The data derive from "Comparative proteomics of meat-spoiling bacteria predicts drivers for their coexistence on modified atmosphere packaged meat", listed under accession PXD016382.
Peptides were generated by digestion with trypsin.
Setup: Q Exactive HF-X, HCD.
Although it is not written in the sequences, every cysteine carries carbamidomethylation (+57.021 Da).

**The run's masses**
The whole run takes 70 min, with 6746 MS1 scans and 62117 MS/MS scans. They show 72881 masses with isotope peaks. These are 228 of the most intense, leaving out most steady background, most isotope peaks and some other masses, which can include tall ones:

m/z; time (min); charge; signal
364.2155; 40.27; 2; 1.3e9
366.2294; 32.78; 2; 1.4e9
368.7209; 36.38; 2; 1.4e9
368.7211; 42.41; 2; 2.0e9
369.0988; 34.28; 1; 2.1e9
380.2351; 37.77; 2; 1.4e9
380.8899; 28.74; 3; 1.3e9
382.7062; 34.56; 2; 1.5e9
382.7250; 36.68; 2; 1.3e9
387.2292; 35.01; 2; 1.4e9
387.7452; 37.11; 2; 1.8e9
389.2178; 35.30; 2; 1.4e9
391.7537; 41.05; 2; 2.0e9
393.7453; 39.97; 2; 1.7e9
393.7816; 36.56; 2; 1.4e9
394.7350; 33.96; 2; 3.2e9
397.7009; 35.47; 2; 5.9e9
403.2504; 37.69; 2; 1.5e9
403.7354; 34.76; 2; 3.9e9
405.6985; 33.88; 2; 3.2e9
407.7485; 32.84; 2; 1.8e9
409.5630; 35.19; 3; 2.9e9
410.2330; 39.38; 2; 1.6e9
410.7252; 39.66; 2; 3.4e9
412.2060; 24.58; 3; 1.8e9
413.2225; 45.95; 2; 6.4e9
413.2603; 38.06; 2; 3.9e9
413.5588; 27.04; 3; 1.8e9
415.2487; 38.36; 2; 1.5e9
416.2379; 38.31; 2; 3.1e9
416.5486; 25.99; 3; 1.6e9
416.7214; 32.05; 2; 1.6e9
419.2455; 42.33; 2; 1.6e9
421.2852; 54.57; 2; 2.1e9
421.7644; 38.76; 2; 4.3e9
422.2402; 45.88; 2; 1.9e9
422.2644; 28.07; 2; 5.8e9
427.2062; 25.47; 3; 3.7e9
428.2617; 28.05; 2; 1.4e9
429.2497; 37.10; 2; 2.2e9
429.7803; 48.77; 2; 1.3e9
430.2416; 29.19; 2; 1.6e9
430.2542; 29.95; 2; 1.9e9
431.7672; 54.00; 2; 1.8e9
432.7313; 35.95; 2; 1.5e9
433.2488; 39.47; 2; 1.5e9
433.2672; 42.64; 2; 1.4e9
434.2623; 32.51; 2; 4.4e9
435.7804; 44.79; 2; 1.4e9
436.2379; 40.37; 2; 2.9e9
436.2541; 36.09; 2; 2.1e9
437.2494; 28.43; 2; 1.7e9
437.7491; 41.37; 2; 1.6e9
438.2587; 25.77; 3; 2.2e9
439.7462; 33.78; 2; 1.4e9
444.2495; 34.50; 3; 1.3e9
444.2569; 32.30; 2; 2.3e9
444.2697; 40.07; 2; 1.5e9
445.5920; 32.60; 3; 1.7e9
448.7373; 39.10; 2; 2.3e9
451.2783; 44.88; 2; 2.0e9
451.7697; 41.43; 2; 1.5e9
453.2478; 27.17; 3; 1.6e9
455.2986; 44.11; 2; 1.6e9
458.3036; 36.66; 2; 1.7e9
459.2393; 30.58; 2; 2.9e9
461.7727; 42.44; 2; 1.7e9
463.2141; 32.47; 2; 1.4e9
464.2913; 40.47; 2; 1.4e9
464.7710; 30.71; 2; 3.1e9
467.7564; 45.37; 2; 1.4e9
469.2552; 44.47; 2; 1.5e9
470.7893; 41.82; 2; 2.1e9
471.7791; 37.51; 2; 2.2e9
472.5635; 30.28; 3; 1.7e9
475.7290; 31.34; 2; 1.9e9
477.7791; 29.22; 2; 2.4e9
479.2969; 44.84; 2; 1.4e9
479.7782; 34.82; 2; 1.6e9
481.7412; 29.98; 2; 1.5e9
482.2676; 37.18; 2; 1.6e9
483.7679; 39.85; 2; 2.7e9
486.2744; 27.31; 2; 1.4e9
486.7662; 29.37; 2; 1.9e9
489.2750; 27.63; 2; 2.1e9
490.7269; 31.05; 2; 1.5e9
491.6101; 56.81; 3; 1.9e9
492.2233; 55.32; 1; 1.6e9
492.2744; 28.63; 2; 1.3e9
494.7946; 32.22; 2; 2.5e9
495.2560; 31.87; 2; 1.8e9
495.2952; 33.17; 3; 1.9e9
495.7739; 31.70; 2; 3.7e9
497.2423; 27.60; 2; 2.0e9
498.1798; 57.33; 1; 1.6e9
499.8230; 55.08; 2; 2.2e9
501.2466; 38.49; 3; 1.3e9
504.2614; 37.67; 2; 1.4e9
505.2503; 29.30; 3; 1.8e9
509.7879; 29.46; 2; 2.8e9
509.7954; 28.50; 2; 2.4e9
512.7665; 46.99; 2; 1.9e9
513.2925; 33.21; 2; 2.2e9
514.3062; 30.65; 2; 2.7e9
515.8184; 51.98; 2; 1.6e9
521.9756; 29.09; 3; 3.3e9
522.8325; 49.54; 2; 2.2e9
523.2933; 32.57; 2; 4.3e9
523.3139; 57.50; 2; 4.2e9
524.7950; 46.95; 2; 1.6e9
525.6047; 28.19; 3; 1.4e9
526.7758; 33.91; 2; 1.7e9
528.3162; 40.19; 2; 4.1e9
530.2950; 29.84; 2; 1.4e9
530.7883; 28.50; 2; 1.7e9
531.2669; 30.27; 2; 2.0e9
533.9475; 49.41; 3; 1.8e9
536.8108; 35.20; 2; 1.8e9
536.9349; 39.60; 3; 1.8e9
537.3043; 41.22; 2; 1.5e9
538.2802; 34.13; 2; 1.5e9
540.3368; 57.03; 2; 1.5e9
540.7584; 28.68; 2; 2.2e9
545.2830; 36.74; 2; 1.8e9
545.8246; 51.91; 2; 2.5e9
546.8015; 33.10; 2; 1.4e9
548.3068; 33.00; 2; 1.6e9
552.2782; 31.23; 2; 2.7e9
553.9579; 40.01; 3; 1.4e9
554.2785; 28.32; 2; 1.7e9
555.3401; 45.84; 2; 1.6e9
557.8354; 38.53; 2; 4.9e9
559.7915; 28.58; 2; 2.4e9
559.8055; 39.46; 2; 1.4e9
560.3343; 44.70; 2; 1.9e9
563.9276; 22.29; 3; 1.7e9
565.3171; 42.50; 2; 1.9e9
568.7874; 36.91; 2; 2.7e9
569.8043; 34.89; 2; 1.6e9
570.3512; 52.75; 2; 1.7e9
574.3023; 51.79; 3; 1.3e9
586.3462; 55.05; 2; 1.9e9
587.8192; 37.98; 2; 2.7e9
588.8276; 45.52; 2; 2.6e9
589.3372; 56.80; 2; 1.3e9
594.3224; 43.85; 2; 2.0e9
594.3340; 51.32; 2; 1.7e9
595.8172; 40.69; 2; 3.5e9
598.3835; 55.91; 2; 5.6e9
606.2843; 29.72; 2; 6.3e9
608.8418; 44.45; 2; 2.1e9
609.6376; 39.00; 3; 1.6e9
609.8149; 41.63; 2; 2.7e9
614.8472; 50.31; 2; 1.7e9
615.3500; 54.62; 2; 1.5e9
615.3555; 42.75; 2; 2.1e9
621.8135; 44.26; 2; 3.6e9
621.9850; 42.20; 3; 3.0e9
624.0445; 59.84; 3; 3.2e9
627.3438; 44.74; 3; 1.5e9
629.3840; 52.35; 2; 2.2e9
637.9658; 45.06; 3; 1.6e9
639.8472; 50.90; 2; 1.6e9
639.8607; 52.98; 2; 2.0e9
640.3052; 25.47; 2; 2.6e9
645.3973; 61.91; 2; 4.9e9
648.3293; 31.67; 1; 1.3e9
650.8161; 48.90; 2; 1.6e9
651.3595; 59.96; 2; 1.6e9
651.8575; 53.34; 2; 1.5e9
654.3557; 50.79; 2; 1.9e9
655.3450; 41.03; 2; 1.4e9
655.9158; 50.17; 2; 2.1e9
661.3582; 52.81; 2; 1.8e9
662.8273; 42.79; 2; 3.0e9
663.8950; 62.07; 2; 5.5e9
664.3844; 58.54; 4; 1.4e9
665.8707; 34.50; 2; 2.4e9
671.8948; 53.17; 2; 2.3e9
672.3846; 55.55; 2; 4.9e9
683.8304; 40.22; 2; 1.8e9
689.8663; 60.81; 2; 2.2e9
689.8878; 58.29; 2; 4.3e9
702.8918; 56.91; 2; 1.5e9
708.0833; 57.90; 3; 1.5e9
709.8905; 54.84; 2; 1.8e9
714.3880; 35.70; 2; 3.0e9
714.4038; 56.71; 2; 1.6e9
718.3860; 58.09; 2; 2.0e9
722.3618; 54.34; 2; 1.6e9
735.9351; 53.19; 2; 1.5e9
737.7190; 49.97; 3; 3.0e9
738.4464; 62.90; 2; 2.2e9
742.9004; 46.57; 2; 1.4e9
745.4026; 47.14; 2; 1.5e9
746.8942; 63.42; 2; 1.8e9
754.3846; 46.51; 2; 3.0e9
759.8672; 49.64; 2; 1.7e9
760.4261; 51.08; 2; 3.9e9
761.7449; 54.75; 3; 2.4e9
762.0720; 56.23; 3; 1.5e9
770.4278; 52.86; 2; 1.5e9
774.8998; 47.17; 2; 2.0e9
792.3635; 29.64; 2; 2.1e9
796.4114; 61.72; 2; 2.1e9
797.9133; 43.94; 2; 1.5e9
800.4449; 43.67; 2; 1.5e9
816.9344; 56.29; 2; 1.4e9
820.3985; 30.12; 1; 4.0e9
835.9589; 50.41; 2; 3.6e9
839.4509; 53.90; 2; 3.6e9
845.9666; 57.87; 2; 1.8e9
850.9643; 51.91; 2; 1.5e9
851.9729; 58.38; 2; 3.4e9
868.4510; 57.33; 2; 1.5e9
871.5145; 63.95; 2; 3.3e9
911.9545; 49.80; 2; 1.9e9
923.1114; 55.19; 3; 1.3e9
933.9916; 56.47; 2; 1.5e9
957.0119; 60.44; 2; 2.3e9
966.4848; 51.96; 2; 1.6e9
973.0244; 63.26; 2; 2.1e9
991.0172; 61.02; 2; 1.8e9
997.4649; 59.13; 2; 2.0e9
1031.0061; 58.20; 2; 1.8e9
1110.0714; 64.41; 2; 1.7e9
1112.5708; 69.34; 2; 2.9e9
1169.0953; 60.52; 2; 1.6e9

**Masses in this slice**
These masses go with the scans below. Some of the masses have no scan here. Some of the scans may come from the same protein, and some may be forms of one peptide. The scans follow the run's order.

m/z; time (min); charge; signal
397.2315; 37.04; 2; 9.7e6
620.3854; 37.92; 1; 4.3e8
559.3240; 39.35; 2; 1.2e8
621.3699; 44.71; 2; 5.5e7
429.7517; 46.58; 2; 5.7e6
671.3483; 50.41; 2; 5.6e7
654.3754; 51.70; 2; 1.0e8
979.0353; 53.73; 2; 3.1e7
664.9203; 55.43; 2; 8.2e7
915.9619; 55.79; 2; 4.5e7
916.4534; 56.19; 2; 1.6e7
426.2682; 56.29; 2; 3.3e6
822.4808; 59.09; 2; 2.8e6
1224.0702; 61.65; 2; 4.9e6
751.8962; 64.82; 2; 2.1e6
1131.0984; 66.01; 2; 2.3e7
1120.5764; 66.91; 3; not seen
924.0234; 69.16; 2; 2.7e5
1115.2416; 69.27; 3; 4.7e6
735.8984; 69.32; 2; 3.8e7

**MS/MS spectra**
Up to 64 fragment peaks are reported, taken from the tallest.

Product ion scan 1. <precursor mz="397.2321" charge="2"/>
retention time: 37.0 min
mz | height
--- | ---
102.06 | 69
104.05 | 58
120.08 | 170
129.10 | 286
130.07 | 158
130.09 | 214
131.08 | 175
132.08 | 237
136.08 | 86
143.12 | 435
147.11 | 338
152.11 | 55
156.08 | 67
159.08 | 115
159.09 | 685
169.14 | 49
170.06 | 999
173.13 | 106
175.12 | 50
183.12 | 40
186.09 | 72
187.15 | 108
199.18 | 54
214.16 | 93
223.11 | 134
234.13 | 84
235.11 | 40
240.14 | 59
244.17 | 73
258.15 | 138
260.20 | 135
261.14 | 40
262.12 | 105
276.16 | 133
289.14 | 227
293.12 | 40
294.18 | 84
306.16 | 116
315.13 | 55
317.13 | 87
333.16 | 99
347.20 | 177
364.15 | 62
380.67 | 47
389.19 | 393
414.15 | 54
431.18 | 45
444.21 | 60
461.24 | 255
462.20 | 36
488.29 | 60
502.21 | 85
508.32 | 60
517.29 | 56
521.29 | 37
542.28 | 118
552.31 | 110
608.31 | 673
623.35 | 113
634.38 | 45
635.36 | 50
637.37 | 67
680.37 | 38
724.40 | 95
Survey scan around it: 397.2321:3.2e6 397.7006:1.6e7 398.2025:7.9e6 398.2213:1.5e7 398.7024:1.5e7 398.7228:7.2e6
Peak annotations:
y1: 147.11
y2: 276.16
y4: 552.31
y6: 680.37
y1-NH3: 130.09
y2-H2O: 258.15
a3: 214.16
imm(E): 102.06
imm(Y): 136.08
ID: LAGYLEK
Match confidence: toss-up

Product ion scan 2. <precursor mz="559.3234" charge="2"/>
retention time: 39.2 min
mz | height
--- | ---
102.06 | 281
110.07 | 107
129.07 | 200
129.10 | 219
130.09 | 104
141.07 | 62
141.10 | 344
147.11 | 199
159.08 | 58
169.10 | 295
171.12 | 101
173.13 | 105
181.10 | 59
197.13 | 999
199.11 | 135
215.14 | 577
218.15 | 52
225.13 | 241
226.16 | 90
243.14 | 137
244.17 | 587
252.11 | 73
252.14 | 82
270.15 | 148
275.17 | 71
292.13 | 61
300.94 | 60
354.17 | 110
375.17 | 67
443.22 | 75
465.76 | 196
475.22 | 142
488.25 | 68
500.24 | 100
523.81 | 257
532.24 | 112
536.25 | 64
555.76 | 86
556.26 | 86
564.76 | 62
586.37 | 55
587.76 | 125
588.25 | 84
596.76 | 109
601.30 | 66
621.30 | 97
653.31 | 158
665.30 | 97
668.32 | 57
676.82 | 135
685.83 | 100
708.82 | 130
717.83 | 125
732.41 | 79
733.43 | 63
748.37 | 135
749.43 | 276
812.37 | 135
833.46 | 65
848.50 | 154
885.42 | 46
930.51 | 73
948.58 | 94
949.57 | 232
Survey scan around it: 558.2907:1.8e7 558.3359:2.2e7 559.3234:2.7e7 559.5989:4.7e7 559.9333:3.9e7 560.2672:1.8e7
Peak annotations:
y1: 147.11
y2: 244.17
y5: 586.37
y6: 749.43
y7: 848.50
y9++: 523.81
b2: 169.10
b3: 270.15
y1-H2O: 129.10
y1-NH3: 130.09
y2-H2O: 226.16
b3-H2O: 252.14
a2: 141.10
ID: APTVYQTIPK
Match confidence: near certain
Protein: Phenylalanine--tRNA ligase beta subunit (pheT, A0A7Z8CXK6)

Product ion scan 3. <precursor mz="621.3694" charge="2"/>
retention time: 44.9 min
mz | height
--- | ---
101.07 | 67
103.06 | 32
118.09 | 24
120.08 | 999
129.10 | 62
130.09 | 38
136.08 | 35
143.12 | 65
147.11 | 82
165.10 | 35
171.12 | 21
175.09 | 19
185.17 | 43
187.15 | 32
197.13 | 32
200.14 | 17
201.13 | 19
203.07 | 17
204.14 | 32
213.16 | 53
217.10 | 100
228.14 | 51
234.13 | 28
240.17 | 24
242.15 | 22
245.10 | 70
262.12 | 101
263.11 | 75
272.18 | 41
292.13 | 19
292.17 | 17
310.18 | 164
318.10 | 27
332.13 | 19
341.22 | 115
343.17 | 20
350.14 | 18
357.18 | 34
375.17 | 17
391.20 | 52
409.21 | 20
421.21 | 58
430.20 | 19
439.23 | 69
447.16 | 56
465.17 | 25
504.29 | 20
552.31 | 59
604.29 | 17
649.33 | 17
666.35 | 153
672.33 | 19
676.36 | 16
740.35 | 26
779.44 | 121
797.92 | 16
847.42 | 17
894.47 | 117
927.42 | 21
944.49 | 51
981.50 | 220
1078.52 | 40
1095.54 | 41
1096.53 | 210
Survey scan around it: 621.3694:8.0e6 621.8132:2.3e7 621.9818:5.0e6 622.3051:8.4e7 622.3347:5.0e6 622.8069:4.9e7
Peak annotations: none made
ID: no confident match

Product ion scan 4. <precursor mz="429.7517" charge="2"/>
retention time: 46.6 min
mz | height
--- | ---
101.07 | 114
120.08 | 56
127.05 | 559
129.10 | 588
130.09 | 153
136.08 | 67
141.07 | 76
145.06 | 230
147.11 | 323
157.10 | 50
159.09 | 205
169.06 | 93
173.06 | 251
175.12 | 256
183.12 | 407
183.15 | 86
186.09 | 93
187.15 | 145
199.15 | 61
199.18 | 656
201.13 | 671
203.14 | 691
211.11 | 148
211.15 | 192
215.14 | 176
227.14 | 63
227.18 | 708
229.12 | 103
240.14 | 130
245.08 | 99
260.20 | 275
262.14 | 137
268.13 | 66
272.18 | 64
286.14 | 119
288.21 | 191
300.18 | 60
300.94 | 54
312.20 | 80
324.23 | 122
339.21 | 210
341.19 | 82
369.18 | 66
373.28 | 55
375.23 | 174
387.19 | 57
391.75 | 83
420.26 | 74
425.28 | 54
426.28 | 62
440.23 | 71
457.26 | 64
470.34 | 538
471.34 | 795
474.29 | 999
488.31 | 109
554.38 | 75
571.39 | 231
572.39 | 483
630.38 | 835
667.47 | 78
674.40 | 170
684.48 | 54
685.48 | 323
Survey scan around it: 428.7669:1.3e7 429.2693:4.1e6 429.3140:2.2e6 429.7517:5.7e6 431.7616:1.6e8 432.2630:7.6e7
Peak annotations:
y1: 175.12
y2: 288.21
y3: 474.29
y5: 630.38
b2: 229.12
b3: 286.14
y3-NH3: 457.26
b2-H2O: 211.11
b3-H2O: 268.13
a2: 201.13
imm(W): 159.09
ID: EVGVWLR
Match confidence: very likely
Protein: N-acetyltransferase (CKN69_10980, A0A4R9CG15)
Probable co-eluting peptide: GDLTPLLK/2 at m/z 428.77, with y1 147.11, b2 173.06, y2 260.20, y3 373.28, b4 387.19, y4 470.34, y5 571.39, y6 684.48

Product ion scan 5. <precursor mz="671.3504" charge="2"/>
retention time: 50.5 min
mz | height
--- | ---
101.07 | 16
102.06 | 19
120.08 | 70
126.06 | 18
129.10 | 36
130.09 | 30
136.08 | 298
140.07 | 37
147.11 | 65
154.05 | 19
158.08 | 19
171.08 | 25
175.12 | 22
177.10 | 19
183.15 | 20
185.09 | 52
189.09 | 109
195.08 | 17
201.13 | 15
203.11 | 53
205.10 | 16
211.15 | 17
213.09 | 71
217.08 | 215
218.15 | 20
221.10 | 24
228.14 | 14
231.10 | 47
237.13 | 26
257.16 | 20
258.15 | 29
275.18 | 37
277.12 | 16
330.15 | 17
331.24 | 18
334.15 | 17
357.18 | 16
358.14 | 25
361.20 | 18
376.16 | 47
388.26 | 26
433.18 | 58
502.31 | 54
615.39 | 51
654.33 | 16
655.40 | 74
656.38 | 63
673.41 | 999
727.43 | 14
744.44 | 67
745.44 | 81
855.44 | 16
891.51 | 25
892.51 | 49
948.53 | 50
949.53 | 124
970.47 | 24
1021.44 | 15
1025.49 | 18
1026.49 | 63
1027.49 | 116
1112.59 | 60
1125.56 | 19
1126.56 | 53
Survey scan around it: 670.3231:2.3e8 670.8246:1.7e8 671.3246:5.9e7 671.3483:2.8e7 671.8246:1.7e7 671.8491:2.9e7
Peak annotations:
y1: 147.11
y2: 275.18
y3: 388.26
y4: 502.31
y5: 615.39
y6: 744.44
y7: 891.51
y8: 948.53
b2: 231.10
y1-H2O: 129.10
y1-NH3: 130.09
y2-H2O: 257.16
y2-NH3: 258.15
b2-H2O: 213.09
b3-H2O: 376.16
b4-H2O: 433.18
a1: 102.06
a2: 203.11
int. GFE: 334.15
int. EIN: 357.18
imm(Q): 101.07
imm(F): 120.08
imm(Y): 136.08
ID: ETYGFEINLQK
Match confidence: near certain
Protein: Phenylalanine--tRNA ligase beta subunit (pheT, A0A7Z8CXK6)

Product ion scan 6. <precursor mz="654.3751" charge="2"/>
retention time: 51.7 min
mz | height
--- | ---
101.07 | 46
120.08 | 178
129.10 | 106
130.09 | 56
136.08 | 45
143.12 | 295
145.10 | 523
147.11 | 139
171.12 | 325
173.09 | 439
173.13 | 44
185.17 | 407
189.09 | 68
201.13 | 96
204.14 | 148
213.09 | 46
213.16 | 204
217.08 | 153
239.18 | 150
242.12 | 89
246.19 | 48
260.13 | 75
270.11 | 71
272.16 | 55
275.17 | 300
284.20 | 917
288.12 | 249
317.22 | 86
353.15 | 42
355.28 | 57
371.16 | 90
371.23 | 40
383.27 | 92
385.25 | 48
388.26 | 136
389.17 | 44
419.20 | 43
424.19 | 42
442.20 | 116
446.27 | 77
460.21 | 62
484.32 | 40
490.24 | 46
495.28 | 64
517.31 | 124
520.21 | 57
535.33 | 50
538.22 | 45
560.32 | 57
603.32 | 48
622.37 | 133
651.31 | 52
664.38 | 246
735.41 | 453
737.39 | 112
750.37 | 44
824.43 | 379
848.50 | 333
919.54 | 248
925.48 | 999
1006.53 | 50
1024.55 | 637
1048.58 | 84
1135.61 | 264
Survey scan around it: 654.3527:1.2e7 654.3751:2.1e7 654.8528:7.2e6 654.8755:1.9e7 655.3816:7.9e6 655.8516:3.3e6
Peak annotations:
y1: 147.11
y2: 204.14
y3: 275.17
y4: 388.26
y5: 535.33
y6: 622.37
y7: 737.39
y8: 824.43
y9: 925.48
y10: 1024.55
b2: 171.12
b3: 284.20
b4: 383.27
b5: 484.32
y1-H2O: 129.10
y1-NH3: 130.09
y4-NH3: 371.23
y10-H2O: 1006.53
y11-H2O++: 560.32
a2: 143.12
a4: 355.28
int. VT-CO: 173.13
int. IV-CO: 185.17
int. TS: 189.09
int. VT: 201.13
int. IV: 213.16
imm(F): 120.08
ID: GLIVTSDSFIAGK
Match confidence: near certain
Protein: 5'-methylthioadenosine/S-adenosylhomocysteine nucleosidase (mtnN, A0A2R8A188)
Probable co-eluting peptide: TASEALAFAEAVK/2 at m/z 654.35, with b2 173.09, y2 246.19, b3 260.13, y3 317.22, b4 389.17, y4 446.27, b5 460.21, y5 517.31, y6 664.38, y7 735.41, y8 848.50, y9 919.54, y10 1048.58, y11 1135.61

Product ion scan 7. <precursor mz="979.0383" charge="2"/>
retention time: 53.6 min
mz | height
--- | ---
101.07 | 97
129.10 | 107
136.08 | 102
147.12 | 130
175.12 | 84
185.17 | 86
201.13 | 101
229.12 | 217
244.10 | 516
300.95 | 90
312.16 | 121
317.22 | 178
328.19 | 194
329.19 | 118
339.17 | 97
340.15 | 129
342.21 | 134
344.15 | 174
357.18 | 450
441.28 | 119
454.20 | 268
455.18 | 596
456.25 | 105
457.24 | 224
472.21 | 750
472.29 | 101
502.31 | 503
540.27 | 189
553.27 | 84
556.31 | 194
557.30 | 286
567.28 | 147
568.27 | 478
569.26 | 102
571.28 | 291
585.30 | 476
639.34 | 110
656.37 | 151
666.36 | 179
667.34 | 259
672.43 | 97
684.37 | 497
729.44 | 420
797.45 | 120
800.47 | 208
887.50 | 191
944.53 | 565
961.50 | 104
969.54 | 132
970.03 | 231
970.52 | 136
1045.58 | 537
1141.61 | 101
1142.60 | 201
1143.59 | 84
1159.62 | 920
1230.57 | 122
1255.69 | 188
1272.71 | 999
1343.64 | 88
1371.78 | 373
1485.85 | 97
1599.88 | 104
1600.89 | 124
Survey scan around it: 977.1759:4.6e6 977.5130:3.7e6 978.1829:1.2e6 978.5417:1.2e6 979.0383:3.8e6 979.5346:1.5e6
Peak annotations:
y1: 147.12
y3: 317.22
y5: 502.31
y8: 729.44
y9: 800.47
y10: 887.50
y11: 944.53
y12: 1045.58
y13: 1159.62
y14: 1272.71
y15: 1371.78
y17: 1599.88
b2: 244.10
b3: 357.18
b4: 472.21
b5: 585.30
b6: 684.37
b7: 797.45
y1-H2O: 129.10
y13-H2O: 1141.61
y13-NH3: 1142.60
y14-NH3: 1255.69
b3-H2O: 339.17
b3-NH3: 340.15
b4-H2O: 454.20
b4-NH3: 455.18
b5-H2O: 567.28
b5-NH3: 568.27
b6-H2O: 666.36
b6-NH3: 667.34
a1: 101.07
a3: 329.19
a5: 557.30
a6: 656.37
parent-H2O++: 969.54
parent-NH3++: 970.03
int. DI-CO: 201.13
int. DI: 229.12
int. DLV: 328.19
int. IDL: 342.21
int. DID: 344.15
int. IDLV: 441.28
int. DIDL: 457.24
y17 13C: 1600.89
ID: QDIDLVINTGSAGGIGQGLK via the M+1 peak
Match confidence: near certain
Protein: 5'-methylthioadenosine/S-adenosylhomocysteine nucleosidase (mtnN, A0A2R8A188)

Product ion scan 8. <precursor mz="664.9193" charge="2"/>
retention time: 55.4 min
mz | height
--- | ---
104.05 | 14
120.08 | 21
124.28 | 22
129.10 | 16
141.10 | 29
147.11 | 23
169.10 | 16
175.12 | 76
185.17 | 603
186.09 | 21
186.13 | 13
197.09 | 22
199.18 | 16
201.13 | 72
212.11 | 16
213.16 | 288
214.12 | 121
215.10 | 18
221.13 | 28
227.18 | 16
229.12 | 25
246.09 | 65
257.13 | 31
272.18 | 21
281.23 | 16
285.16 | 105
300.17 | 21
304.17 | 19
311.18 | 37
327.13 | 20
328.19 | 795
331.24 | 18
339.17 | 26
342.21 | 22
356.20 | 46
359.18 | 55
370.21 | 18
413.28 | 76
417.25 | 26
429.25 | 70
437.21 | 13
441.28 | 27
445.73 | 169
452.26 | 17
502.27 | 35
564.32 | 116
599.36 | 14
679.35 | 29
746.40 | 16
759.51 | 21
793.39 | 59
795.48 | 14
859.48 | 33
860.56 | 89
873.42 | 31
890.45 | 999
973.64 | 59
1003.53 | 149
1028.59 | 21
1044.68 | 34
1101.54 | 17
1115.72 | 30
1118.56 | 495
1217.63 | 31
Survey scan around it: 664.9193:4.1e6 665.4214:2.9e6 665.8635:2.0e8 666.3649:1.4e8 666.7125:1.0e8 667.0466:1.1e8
Peak annotations:
y1: 147.11
y3: 331.24
y7: 759.51
y8: 860.56
y9: 973.64
y10: 1044.68
y11: 1115.72
b2: 214.12
b3: 285.16
b4: 356.20
y1-H2O: 129.10
y2-NH3: 201.13
b2-NH3: 197.09
b4-NH3: 339.17
b5-NH3: 452.26
a2: 186.13
ID: VNAAITTTLLLAK
Match confidence: very likely
Protein: 5'-methylthioadenosine/S-adenosylhomocysteine nucleosidase (mtnN, A0A2R8A188)
Probable co-eluting peptide: LVDLPNDFLER/2 at m/z 665.86, with y1 175.12, b2 213.16, y2 304.17, b3 328.19, y3 417.25, b4 441.28, y4 564.32, y5 679.35, y6 793.39, y7 890.45, y8 1003.53, y9 1118.56, y10 1217.63

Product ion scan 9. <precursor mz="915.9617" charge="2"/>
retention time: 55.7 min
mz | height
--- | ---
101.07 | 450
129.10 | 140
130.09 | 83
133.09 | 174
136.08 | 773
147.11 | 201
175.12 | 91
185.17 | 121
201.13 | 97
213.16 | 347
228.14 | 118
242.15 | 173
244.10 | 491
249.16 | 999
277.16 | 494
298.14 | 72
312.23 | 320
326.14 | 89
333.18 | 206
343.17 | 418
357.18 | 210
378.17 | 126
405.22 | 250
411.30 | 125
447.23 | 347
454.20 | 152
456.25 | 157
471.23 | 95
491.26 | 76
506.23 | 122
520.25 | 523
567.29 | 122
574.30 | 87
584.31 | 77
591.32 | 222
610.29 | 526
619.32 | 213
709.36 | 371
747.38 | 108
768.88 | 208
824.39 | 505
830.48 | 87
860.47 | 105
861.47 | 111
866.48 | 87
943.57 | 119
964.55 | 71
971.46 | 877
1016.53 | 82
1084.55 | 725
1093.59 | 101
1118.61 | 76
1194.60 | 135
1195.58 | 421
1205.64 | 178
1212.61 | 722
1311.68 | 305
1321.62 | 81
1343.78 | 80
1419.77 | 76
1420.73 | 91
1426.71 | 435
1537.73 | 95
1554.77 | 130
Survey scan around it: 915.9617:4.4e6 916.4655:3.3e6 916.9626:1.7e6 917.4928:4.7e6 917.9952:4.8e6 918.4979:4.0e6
Peak annotations:
y1: 147.11
y3: 333.18
y4: 447.23
y5: 610.29
y6: 709.36
y7: 824.39
y8: 971.46
y9: 1084.55
y10: 1212.61
y11: 1311.68
y12: 1426.71
y13: 1554.77
b2: 277.16
b3: 405.22
b4: 520.25
b5: 619.32
b6: 747.38
b7: 860.47
y1-H2O: 129.10
y1-NH3: 130.09
y10-H2O: 1194.60
y10-NH3: 1195.58
y13-H2O++: 768.88
a2: 249.16
a5: 591.32
int. VQ: 228.14
int. LQ: 242.15
int. QD: 244.10
int. QDV: 343.17
int. LQD: 357.18
int. DVY: 378.17
int. LQDV: 456.25
int. QDVQ: 471.23
imm(Q): 101.07
imm(Y): 136.08
b7 13C: 861.47
ID: YLQDVQLFDVYNGEK
Match confidence: near certain
Protein: Phenylalanine--tRNA ligase beta subunit (pheT, A0A7Z8CXK6)

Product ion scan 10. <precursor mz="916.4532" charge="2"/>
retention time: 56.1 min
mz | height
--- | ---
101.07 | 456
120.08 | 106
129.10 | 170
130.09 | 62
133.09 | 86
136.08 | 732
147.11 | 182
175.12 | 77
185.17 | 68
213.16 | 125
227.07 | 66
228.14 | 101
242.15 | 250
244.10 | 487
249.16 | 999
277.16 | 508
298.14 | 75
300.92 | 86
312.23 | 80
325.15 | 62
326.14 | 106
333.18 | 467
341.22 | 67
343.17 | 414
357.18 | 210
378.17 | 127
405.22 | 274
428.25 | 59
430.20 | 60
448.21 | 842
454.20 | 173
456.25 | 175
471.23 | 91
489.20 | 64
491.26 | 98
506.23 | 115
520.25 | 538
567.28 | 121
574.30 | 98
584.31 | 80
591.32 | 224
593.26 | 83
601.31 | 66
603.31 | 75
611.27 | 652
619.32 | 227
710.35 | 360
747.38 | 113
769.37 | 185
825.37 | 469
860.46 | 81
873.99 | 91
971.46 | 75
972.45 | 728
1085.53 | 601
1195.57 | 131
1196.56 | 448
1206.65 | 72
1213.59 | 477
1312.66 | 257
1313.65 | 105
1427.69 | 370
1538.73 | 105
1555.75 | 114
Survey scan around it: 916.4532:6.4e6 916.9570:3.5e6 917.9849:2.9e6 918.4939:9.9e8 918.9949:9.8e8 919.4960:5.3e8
Relative to scan 9, this peptide measures about 0.98 Da heavier. Shared peaks include scan 9's b2, b3, b4, b5, b6, b7, y1 and y3. Moved by the same mass: that scan's y4 to 448.21, y5 to 611.27, y6 to 710.35, y7 to 825.37, y8 to 972.45.
Peak annotations:
y1: 147.11
y3: 333.18
y4: 448.21
y5: 611.27
y6: 710.35
y7: 825.37
y8: 972.45
y9: 1085.53
y10: 1213.59
y11: 1312.66
y12: 1427.69
y13: 1555.75
b2: 277.16
b3: 405.22
b4: 520.25
b5: 619.32
b6: 747.38
b7: 860.46
y1-H2O: 129.10
y1-NH3: 130.09
y4-H2O: 430.20
y5-H2O: 593.26
y10-H2O: 1195.57
y10-NH3: 1196.56
y13-H2O++: 769.37
b5-H2O: 601.31
b13-H2O: 1538.73
a2: 249.16
a5: 591.32
int. VQ: 228.14
int. LQ: 242.15
int. QD: 244.10
int. VQL: 341.22
int. QDV: 343.17
int. LQD: 357.18
int. DVY: 378.17
int. LQDV: 456.25
int. QDVQ: 471.23
imm(Q): 101.07
imm(F): 120.08
imm(Y): 136.08
ID: YLQDVQLFDVYN[+0.9840]GEK
Match confidence: near certain
Protein: Phenylalanine--tRNA ligase beta subunit (pheT, A0A7Z8CXK6)

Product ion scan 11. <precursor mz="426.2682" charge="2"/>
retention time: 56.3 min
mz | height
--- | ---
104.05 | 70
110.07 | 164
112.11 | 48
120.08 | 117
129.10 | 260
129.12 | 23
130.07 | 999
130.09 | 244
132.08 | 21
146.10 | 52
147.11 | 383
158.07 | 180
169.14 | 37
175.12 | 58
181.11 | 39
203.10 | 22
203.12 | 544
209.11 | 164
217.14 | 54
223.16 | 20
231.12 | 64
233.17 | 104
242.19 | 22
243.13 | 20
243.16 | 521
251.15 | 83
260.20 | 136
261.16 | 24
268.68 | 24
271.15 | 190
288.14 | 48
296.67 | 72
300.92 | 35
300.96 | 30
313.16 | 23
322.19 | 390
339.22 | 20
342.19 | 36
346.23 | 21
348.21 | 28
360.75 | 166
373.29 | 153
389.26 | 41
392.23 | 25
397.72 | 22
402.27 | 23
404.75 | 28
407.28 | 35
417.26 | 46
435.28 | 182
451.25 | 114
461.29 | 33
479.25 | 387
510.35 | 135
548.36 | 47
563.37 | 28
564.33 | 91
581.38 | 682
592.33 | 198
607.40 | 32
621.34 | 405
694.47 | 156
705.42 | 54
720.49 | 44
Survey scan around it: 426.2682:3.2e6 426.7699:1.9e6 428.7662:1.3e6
Peak annotations:
y1: 147.11
y2: 260.20
y3: 373.29
b3: 348.21
b4: 479.25
b5: 592.33
b5++: 296.67
b6: 705.42
y1-H2O: 129.10
y1-NH3: 130.09
y2-H2O: 242.19
a4: 451.25
parent-H2O++: 417.26
int. PIM: 342.19
imm(M): 104.05
imm(H): 110.07
ID: HPIMILK
Match confidence: likely
Protein: N-acetyltransferase (CKN69_10980, A0A4R9CG15), if the peptide is right

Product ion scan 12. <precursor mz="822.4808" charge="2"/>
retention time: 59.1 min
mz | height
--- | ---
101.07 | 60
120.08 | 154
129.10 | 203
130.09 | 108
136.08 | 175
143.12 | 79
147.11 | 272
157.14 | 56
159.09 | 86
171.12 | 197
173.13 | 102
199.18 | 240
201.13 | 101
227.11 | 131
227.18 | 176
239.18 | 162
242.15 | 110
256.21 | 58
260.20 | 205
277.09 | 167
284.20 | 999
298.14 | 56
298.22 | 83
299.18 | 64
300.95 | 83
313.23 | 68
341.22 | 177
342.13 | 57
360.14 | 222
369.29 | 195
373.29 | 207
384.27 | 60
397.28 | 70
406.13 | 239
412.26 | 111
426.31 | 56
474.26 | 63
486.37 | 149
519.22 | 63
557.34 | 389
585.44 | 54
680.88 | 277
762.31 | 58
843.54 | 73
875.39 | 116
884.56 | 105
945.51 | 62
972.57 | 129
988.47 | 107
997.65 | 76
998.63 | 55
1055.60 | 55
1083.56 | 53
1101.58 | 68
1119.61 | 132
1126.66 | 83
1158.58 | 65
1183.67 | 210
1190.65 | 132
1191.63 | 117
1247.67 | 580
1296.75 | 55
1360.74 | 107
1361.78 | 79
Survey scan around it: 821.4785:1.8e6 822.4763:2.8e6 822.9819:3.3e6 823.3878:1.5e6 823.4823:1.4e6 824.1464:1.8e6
Peak annotations:
y1: 147.11
y2: 260.20
y3: 373.29
y4: 486.37
y5: 585.44
y8: 972.57
y9: 1119.61
y10: 1190.65
y11: 1247.67
y12++: 680.88
b2: 171.12
b3: 284.20
b4: 397.28
b11: 1158.58
y1-H2O: 129.10
y1-NH3: 130.09
y11-CH4SO: 1183.67
a2: 143.12
a3: 256.21
a4: 369.29
int. II-CO: 199.18
int. II: 227.18
int. IGA: 242.15
int. GIIG: 341.22
ID: IGIIGAM[+15.9949]EEEVILLK
Match confidence: near certain
Protein: 5'-methylthioadenosine/S-adenosylhomocysteine nucleosidase (mtnN, A0A2R8A188)
Probable co-eluting peptide: M[+15.9949]EELQLTLIPEAIK/2 at m/z 822.46, with b2 277.09, b3 406.13, b4 519.22, y5 557.34, y8 884.56

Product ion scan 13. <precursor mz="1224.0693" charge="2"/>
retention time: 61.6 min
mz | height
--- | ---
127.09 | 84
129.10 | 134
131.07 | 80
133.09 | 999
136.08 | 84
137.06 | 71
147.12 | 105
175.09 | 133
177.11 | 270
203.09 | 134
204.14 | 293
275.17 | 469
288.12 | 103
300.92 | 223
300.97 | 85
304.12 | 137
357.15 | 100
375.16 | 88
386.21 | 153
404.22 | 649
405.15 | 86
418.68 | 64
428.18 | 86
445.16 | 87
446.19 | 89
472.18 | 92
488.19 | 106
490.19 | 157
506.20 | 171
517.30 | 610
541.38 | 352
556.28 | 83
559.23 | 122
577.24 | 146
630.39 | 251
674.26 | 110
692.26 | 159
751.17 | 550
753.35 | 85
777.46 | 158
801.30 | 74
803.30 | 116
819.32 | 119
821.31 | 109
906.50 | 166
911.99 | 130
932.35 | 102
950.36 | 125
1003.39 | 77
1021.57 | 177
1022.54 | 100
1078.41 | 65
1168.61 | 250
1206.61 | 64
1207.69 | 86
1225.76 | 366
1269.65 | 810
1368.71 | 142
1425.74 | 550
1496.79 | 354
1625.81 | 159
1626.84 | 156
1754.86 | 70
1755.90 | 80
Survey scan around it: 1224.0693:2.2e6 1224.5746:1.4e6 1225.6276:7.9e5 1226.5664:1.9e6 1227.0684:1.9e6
Peak annotations:
y1: 147.12
y2: 204.14
y3: 275.17
y4: 404.22
y5: 517.30
y6: 630.39
y7: 777.46
y8: 906.50
y10: 1168.61
y11: 1269.65
y12: 1368.71
y13: 1425.74
y14: 1496.79
y15: 1625.81
y16: 1754.86
b2: 203.09
b4: 405.15
b5: 506.20
b6: 577.24
b7: 692.26
b8: 821.31
b9: 950.36
b11: 1078.41
y1-H2O: 129.10
y4-H2O: 386.21
b5-H2O: 488.19
b6-H2O: 559.23
b7-H2O: 674.26
b8-H2O: 803.30
b9-H2O: 932.35
b10-H2O: 1003.39
a2: 175.09
int. DTA: 288.12
int. SDT: 304.12
int. SDTA: 375.16
int. ADEE: 445.16
ID: AMSDTADEEAGVTFDEFIIEAGK via the M+1 peak
Match confidence: near certain
Protein: 5'-methylthioadenosine/S-adenosylhomocysteine nucleosidase (mtnN, A0A2R8A188)

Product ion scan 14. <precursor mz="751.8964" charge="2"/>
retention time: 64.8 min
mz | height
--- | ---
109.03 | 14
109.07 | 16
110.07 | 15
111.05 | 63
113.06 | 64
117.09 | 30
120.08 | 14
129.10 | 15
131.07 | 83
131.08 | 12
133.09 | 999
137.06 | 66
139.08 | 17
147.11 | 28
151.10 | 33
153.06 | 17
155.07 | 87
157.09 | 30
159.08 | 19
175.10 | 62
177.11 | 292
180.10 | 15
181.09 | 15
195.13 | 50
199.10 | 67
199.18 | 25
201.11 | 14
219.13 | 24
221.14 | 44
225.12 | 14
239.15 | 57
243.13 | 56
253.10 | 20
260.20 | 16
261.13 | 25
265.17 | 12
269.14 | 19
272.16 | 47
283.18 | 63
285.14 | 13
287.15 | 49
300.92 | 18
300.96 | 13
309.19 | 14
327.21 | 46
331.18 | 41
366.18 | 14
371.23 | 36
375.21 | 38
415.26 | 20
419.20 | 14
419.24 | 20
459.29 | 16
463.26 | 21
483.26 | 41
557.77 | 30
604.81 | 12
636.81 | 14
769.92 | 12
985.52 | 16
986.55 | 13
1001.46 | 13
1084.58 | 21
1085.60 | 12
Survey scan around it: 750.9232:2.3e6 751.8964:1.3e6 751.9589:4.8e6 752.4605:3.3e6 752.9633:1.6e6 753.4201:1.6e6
Peak annotations:
y4: 483.26
y8: 985.52
y9: 1084.58
b2: 159.08
b3: 272.16
b4: 419.20
b11++: 636.81
a2: 131.08
imm(H): 110.07
ID: SALM[+15.9949]VM[+15.9949]ELIHDLV
Match confidence: very likely
Protein: 5'-methylthioadenosine/S-adenosylhomocysteine nucleosidase (mtnN, A0A2R8A188)

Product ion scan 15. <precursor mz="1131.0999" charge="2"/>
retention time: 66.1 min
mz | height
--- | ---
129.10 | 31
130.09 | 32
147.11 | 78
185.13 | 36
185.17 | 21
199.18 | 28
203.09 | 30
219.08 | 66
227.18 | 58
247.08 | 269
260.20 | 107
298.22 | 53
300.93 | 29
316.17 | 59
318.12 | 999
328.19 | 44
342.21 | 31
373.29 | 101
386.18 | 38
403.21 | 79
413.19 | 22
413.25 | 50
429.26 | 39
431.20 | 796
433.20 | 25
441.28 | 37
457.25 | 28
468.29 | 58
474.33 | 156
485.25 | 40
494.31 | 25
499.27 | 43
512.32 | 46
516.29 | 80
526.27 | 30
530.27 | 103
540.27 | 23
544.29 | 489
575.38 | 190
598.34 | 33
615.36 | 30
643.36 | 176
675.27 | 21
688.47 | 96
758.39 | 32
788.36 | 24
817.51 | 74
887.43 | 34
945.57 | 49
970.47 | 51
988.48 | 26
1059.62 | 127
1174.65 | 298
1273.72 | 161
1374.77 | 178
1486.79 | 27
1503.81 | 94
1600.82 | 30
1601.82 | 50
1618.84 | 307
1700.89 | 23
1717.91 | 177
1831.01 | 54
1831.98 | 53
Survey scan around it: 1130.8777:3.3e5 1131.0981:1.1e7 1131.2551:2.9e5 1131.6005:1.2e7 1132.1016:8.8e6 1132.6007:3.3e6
Peak annotations:
y1: 147.11
y2: 260.20
y3: 373.29
y4: 474.33
y5: 575.38
y6: 688.47
y7: 817.51
y8: 945.57
y9: 1059.62
y10: 1174.65
y11: 1273.72
y12: 1374.77
y13: 1503.81
y14: 1618.84
y15: 1717.91
y16: 1831.01
b2: 247.08
b3: 318.12
b4: 431.20
b5: 544.29
b6: 643.36
b7: 758.39
b8: 887.43
b9: 988.48
y1-H2O: 129.10
y1-NH3: 130.09
y13-NH3: 1486.79
y14-H2O: 1600.82
y14-NH3: 1601.82
y15-NH3: 1700.89
b4-H2O: 413.19
b5-H2O: 526.27
b9-H2O: 970.47
a2: 219.08
a4: 403.21
a5: 516.29
a6: 615.36
int. AL: 185.13
int. LL-CO: 199.18
int. MA: 203.09
int. LL: 227.18
int. ALL: 298.22
int. MAL: 316.17
int. LVD: 328.19
int. MALL: 429.26
int. LLVD: 441.28
ID: DMALLVDETVDNQELTTLIK
Match confidence: near certain
Protein: Phenylalanine--tRNA ligase beta subunit (pheT, A0A7Z8CXK6)

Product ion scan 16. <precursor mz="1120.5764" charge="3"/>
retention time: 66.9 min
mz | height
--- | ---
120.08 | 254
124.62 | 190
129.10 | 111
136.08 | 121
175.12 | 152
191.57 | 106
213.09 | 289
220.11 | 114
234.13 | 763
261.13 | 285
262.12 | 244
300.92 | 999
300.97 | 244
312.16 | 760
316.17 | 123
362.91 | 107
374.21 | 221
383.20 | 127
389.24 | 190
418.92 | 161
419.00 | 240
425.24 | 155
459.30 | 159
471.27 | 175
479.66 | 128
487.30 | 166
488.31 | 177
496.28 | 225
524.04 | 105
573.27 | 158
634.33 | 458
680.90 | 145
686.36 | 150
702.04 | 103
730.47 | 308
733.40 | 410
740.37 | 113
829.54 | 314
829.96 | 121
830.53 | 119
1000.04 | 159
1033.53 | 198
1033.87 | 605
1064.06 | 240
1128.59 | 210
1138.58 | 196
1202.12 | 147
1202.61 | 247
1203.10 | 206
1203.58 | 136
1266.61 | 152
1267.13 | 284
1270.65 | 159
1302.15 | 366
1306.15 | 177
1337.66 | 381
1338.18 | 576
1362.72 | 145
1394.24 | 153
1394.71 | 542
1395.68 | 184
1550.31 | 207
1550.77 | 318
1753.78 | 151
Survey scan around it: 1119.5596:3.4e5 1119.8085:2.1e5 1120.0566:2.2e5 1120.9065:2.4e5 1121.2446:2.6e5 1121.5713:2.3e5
Peak annotations:
y1: 175.12
y6: 730.47
y7: 829.54
y17++: 1000.04
y19++: 1064.06
y20++: 1128.59
y21++: 1202.12
y22++: 1266.61
y23++: 1302.15
y24++: 1337.66
y25++: 1394.24
y28+++: 1033.53
b2: 262.12
b5: 573.27
b6: 686.36
b7-NH3: 740.37
a2: 234.13
int. PDV: 312.16
int. PDVL: 425.24
int. FVIV: 459.30
int. PDVLA: 496.28
imm(F): 120.08
y28+++ 13C: 1033.87
ID: NFPDVLAAEM[+15.9949]EGAAIAQVCHQFDVPFVIVR
Match confidence: very likely
Protein: 5'-methylthioadenosine/S-adenosylhomocysteine nucleosidase (mtnN, A0A2R8A188)

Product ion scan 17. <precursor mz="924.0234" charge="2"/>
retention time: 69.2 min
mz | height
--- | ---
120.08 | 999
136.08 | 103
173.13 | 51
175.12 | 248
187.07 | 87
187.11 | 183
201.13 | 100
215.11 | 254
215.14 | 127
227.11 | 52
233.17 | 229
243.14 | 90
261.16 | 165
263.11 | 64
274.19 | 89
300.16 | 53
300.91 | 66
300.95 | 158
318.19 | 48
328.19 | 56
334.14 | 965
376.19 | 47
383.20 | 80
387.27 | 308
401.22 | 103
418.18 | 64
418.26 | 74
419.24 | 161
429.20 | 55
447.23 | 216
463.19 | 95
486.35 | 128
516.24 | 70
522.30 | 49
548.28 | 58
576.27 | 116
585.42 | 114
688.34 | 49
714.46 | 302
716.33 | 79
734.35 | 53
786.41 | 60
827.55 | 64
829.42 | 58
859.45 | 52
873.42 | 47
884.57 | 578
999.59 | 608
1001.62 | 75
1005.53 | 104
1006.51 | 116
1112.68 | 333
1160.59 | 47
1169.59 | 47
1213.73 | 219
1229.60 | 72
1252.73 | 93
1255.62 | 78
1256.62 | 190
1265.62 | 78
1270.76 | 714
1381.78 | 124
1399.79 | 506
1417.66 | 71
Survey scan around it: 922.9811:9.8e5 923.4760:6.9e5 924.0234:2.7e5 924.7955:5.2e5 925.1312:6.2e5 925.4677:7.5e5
Peak annotations:
y1: 175.12
y2: 274.19
y3: 387.27
y4: 486.35
y5: 585.42
y6: 714.46
y7: 827.55
y8: 884.57
y9: 999.59
y10: 1112.68
y11: 1213.73
y12: 1270.76
y13: 1399.79
b2: 187.07
b3: 334.14
b4: 447.23
b5: 576.27
b7: 734.35
y12-H2O: 1252.73
y13-H2O: 1381.78
b7-H2O: 716.33
b8-H2O: 829.42
a4: 419.24
a5: 548.28
int. TL: 215.14
int. FI-CO: 233.17
int. IE: 243.14
int. FI: 261.16
int. DF: 263.11
int. IEG: 300.16
int. EVV: 328.19
int. DFI: 376.19
imm(F): 120.08
ID: ADFIEGTLDGIEVVLVR via the M+1 peak
Match confidence: very likely
Protein: 5'-methylthioadenosine/S-adenosylhomocysteine nucleosidase (mtnN, A0A2R8A188)

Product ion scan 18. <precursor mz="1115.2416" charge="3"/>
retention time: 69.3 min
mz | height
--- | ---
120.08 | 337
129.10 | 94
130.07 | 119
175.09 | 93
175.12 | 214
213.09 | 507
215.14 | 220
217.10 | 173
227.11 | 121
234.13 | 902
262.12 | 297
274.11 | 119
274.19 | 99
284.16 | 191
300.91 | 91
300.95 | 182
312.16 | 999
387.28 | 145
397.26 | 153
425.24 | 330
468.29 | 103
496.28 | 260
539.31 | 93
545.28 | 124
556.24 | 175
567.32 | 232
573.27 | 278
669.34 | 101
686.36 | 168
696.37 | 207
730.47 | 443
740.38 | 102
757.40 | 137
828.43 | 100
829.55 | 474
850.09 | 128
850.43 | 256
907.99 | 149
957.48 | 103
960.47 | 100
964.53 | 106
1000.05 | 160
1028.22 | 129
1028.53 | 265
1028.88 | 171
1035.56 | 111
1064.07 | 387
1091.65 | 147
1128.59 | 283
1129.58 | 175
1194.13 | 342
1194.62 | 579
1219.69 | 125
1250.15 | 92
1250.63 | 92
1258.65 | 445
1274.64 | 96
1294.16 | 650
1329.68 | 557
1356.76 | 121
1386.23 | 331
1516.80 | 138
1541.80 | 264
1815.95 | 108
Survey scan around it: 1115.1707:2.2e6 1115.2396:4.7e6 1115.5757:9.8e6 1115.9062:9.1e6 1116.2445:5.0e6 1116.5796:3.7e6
Relative to scan 16, this peptide measures about 16.00 Da lighter. The peaks in common include that scan's b5, b6, y1, y6, y7, y17++, y19++ and y20++. Moved by the same mass, divided by the ion's charge: that scan's y21++ to 1194.13, y23++ to 1294.16, y24++ to 1329.68, y25++ to 1386.23.
Peak annotations:
y1: 175.12
y2: 274.19
y3: 387.28
y6: 730.47
y7: 829.55
y9: 1091.65
y10: 1219.69
y11: 1356.76
y12: 1516.80
y15++: 907.99
y16++: 964.53
y17++: 1000.05
y18++: 1035.56
y19++: 1064.07
y20++: 1128.59
y21++: 1194.13
y22++: 1258.65
y23++: 1294.16
y24++: 1329.68
y25++: 1386.23
y28++: 1541.80
b2: 262.12
b5: 573.27
b6: 686.36
b7: 757.40
b8: 828.43
b9: 957.48
b5-NH3: 556.24
b6-NH3: 669.34
b7-NH3: 740.38
a2: 234.13
a5: 545.28
int. PD: 213.09
int. PDV: 312.16
int. PDVL: 425.24
int. PDVLA: 496.28
int. PDVLAA: 567.32
imm(F): 120.08
ID: NFPDVLAAEMEGAAIAQVCHQFDVPFVIVR
Match confidence: near certain
Protein: 5'-methylthioadenosine/S-adenosylhomocysteine nucleosidase (mtnN, A0A2R8A188)

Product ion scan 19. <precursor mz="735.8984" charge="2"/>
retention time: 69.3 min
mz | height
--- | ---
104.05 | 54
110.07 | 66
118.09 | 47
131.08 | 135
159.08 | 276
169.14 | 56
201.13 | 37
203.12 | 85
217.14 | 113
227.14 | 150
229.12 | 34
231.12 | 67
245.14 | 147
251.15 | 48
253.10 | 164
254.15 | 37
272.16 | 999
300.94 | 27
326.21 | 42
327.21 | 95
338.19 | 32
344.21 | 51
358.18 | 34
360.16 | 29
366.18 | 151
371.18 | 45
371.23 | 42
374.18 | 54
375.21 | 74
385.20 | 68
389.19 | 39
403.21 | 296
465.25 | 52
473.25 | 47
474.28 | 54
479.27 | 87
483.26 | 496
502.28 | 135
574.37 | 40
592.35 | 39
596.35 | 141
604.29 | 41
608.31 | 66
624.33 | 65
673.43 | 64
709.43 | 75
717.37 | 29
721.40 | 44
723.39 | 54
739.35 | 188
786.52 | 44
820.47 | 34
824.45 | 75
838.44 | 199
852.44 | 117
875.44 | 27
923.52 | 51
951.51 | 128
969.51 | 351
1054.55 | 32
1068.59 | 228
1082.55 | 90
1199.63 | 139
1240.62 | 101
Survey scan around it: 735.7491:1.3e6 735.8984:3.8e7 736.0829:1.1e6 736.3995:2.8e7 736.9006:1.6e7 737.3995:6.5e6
Compared with scan 14, this peptide measures about 32.00 Da lighter. The peaks in common include scan 14's b2, b3 and y4.
Peak annotations:
y1: 118.09
y4: 483.26
y5: 596.35
y6: 709.43
y8: 969.51
y9: 1068.59
y10: 1199.63
b2: 159.08
b3: 272.16
b4: 403.21
b5: 502.28
b8: 875.44
b11: 1240.62
y4-H2O: 465.25
y7-H2O: 820.47
y8-H2O: 951.51
b3-H2O: 254.15
b4-H2O: 385.20
a2: 131.08
a4: 375.21
a5: 474.28
int. DL-CO: 201.13
int. MV-CO: 203.12
int. LM-CO: 217.14
int. DL: 229.12
int. MV: 231.12
int. LM: 245.14
int. IH: 251.15
int. HD: 253.10
int. LMV: 344.21
int. VME: 360.16
int. IHD: 366.18
int. MEL: 374.18
int. VMEL: 473.25
int. LIHD: 479.27
imm(M): 104.05
imm(H): 110.07
ID: SALMVMELIHDLV
Match confidence: near certain
Protein: 5'-methylthioadenosine/S-adenosylhomocysteine nucleosidase (mtnN, A0A2R8A188)

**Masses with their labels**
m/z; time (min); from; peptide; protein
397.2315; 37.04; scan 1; LAGYLEK (uncertain); -
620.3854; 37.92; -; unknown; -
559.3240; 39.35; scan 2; APTVYQTIPK; pheT
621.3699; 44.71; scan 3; unknown; -
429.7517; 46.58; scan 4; EVGVWLR; N-acetyltransferase (A0A4R9CG15)
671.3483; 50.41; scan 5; ETYGFEINLQK; pheT
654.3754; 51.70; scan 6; GLIVTSDSFIAGK; mtnN
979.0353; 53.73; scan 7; QDIDLVINTGSAGGIGQGLK via the M+1 peak; mtnN
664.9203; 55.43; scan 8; VNAAITTTLLLAK; mtnN
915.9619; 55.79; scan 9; YLQDVQLFDVYNGEK; pheT
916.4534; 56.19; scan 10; YLQDVQLFDVYN[+0.9840]GEK; pheT
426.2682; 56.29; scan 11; HPIMILK (uncertain); N-acetyltransferase (A0A4R9CG15), if the peptide is right
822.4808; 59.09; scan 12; IGIIGAM[+15.9949]EEEVILLK; mtnN
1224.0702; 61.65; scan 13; AMSDTADEEAGVTFDEFIIEAGK via the M+1 peak; mtnN
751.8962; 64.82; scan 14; SALM[+15.9949]VM[+15.9949]ELIHDLV; mtnN
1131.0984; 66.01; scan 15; DMALLVDETVDNQELTTLIK; pheT
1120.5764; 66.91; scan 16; NFPDVLAAEM[+15.9949]EGAAIAQVCHQFDVPFVIVR; mtnN
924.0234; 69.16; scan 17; ADFIEGTLDGIEVVLVR via the M+1 peak; mtnN
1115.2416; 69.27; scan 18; NFPDVLAAEMEGAAIAQVCHQFDVPFVIVR; mtnN
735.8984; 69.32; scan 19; SALMVMELIHDLV; mtnN

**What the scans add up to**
- Scans 2, 5, 9, 10 and 15: 4 peptides of Phenylalanine--tRNA ligase beta subunit (pheT, A0A7Z8CXK6). These scans cover residues 690-700, 707-716, 723-742 and 748-762 of its 808 residues.
- Scans 6, 7, 8, 12, 13, 14, 16, 17, 18 and 19: 8 peptides of 5'-methylthioadenosine/S-adenosylhomocysteine nucleosidase (mtnN, A0A2R8A188). These scans cover residues 3-17, 31-47, 53-85, 143-155, 164-216 and 218-230 of its 230 residues.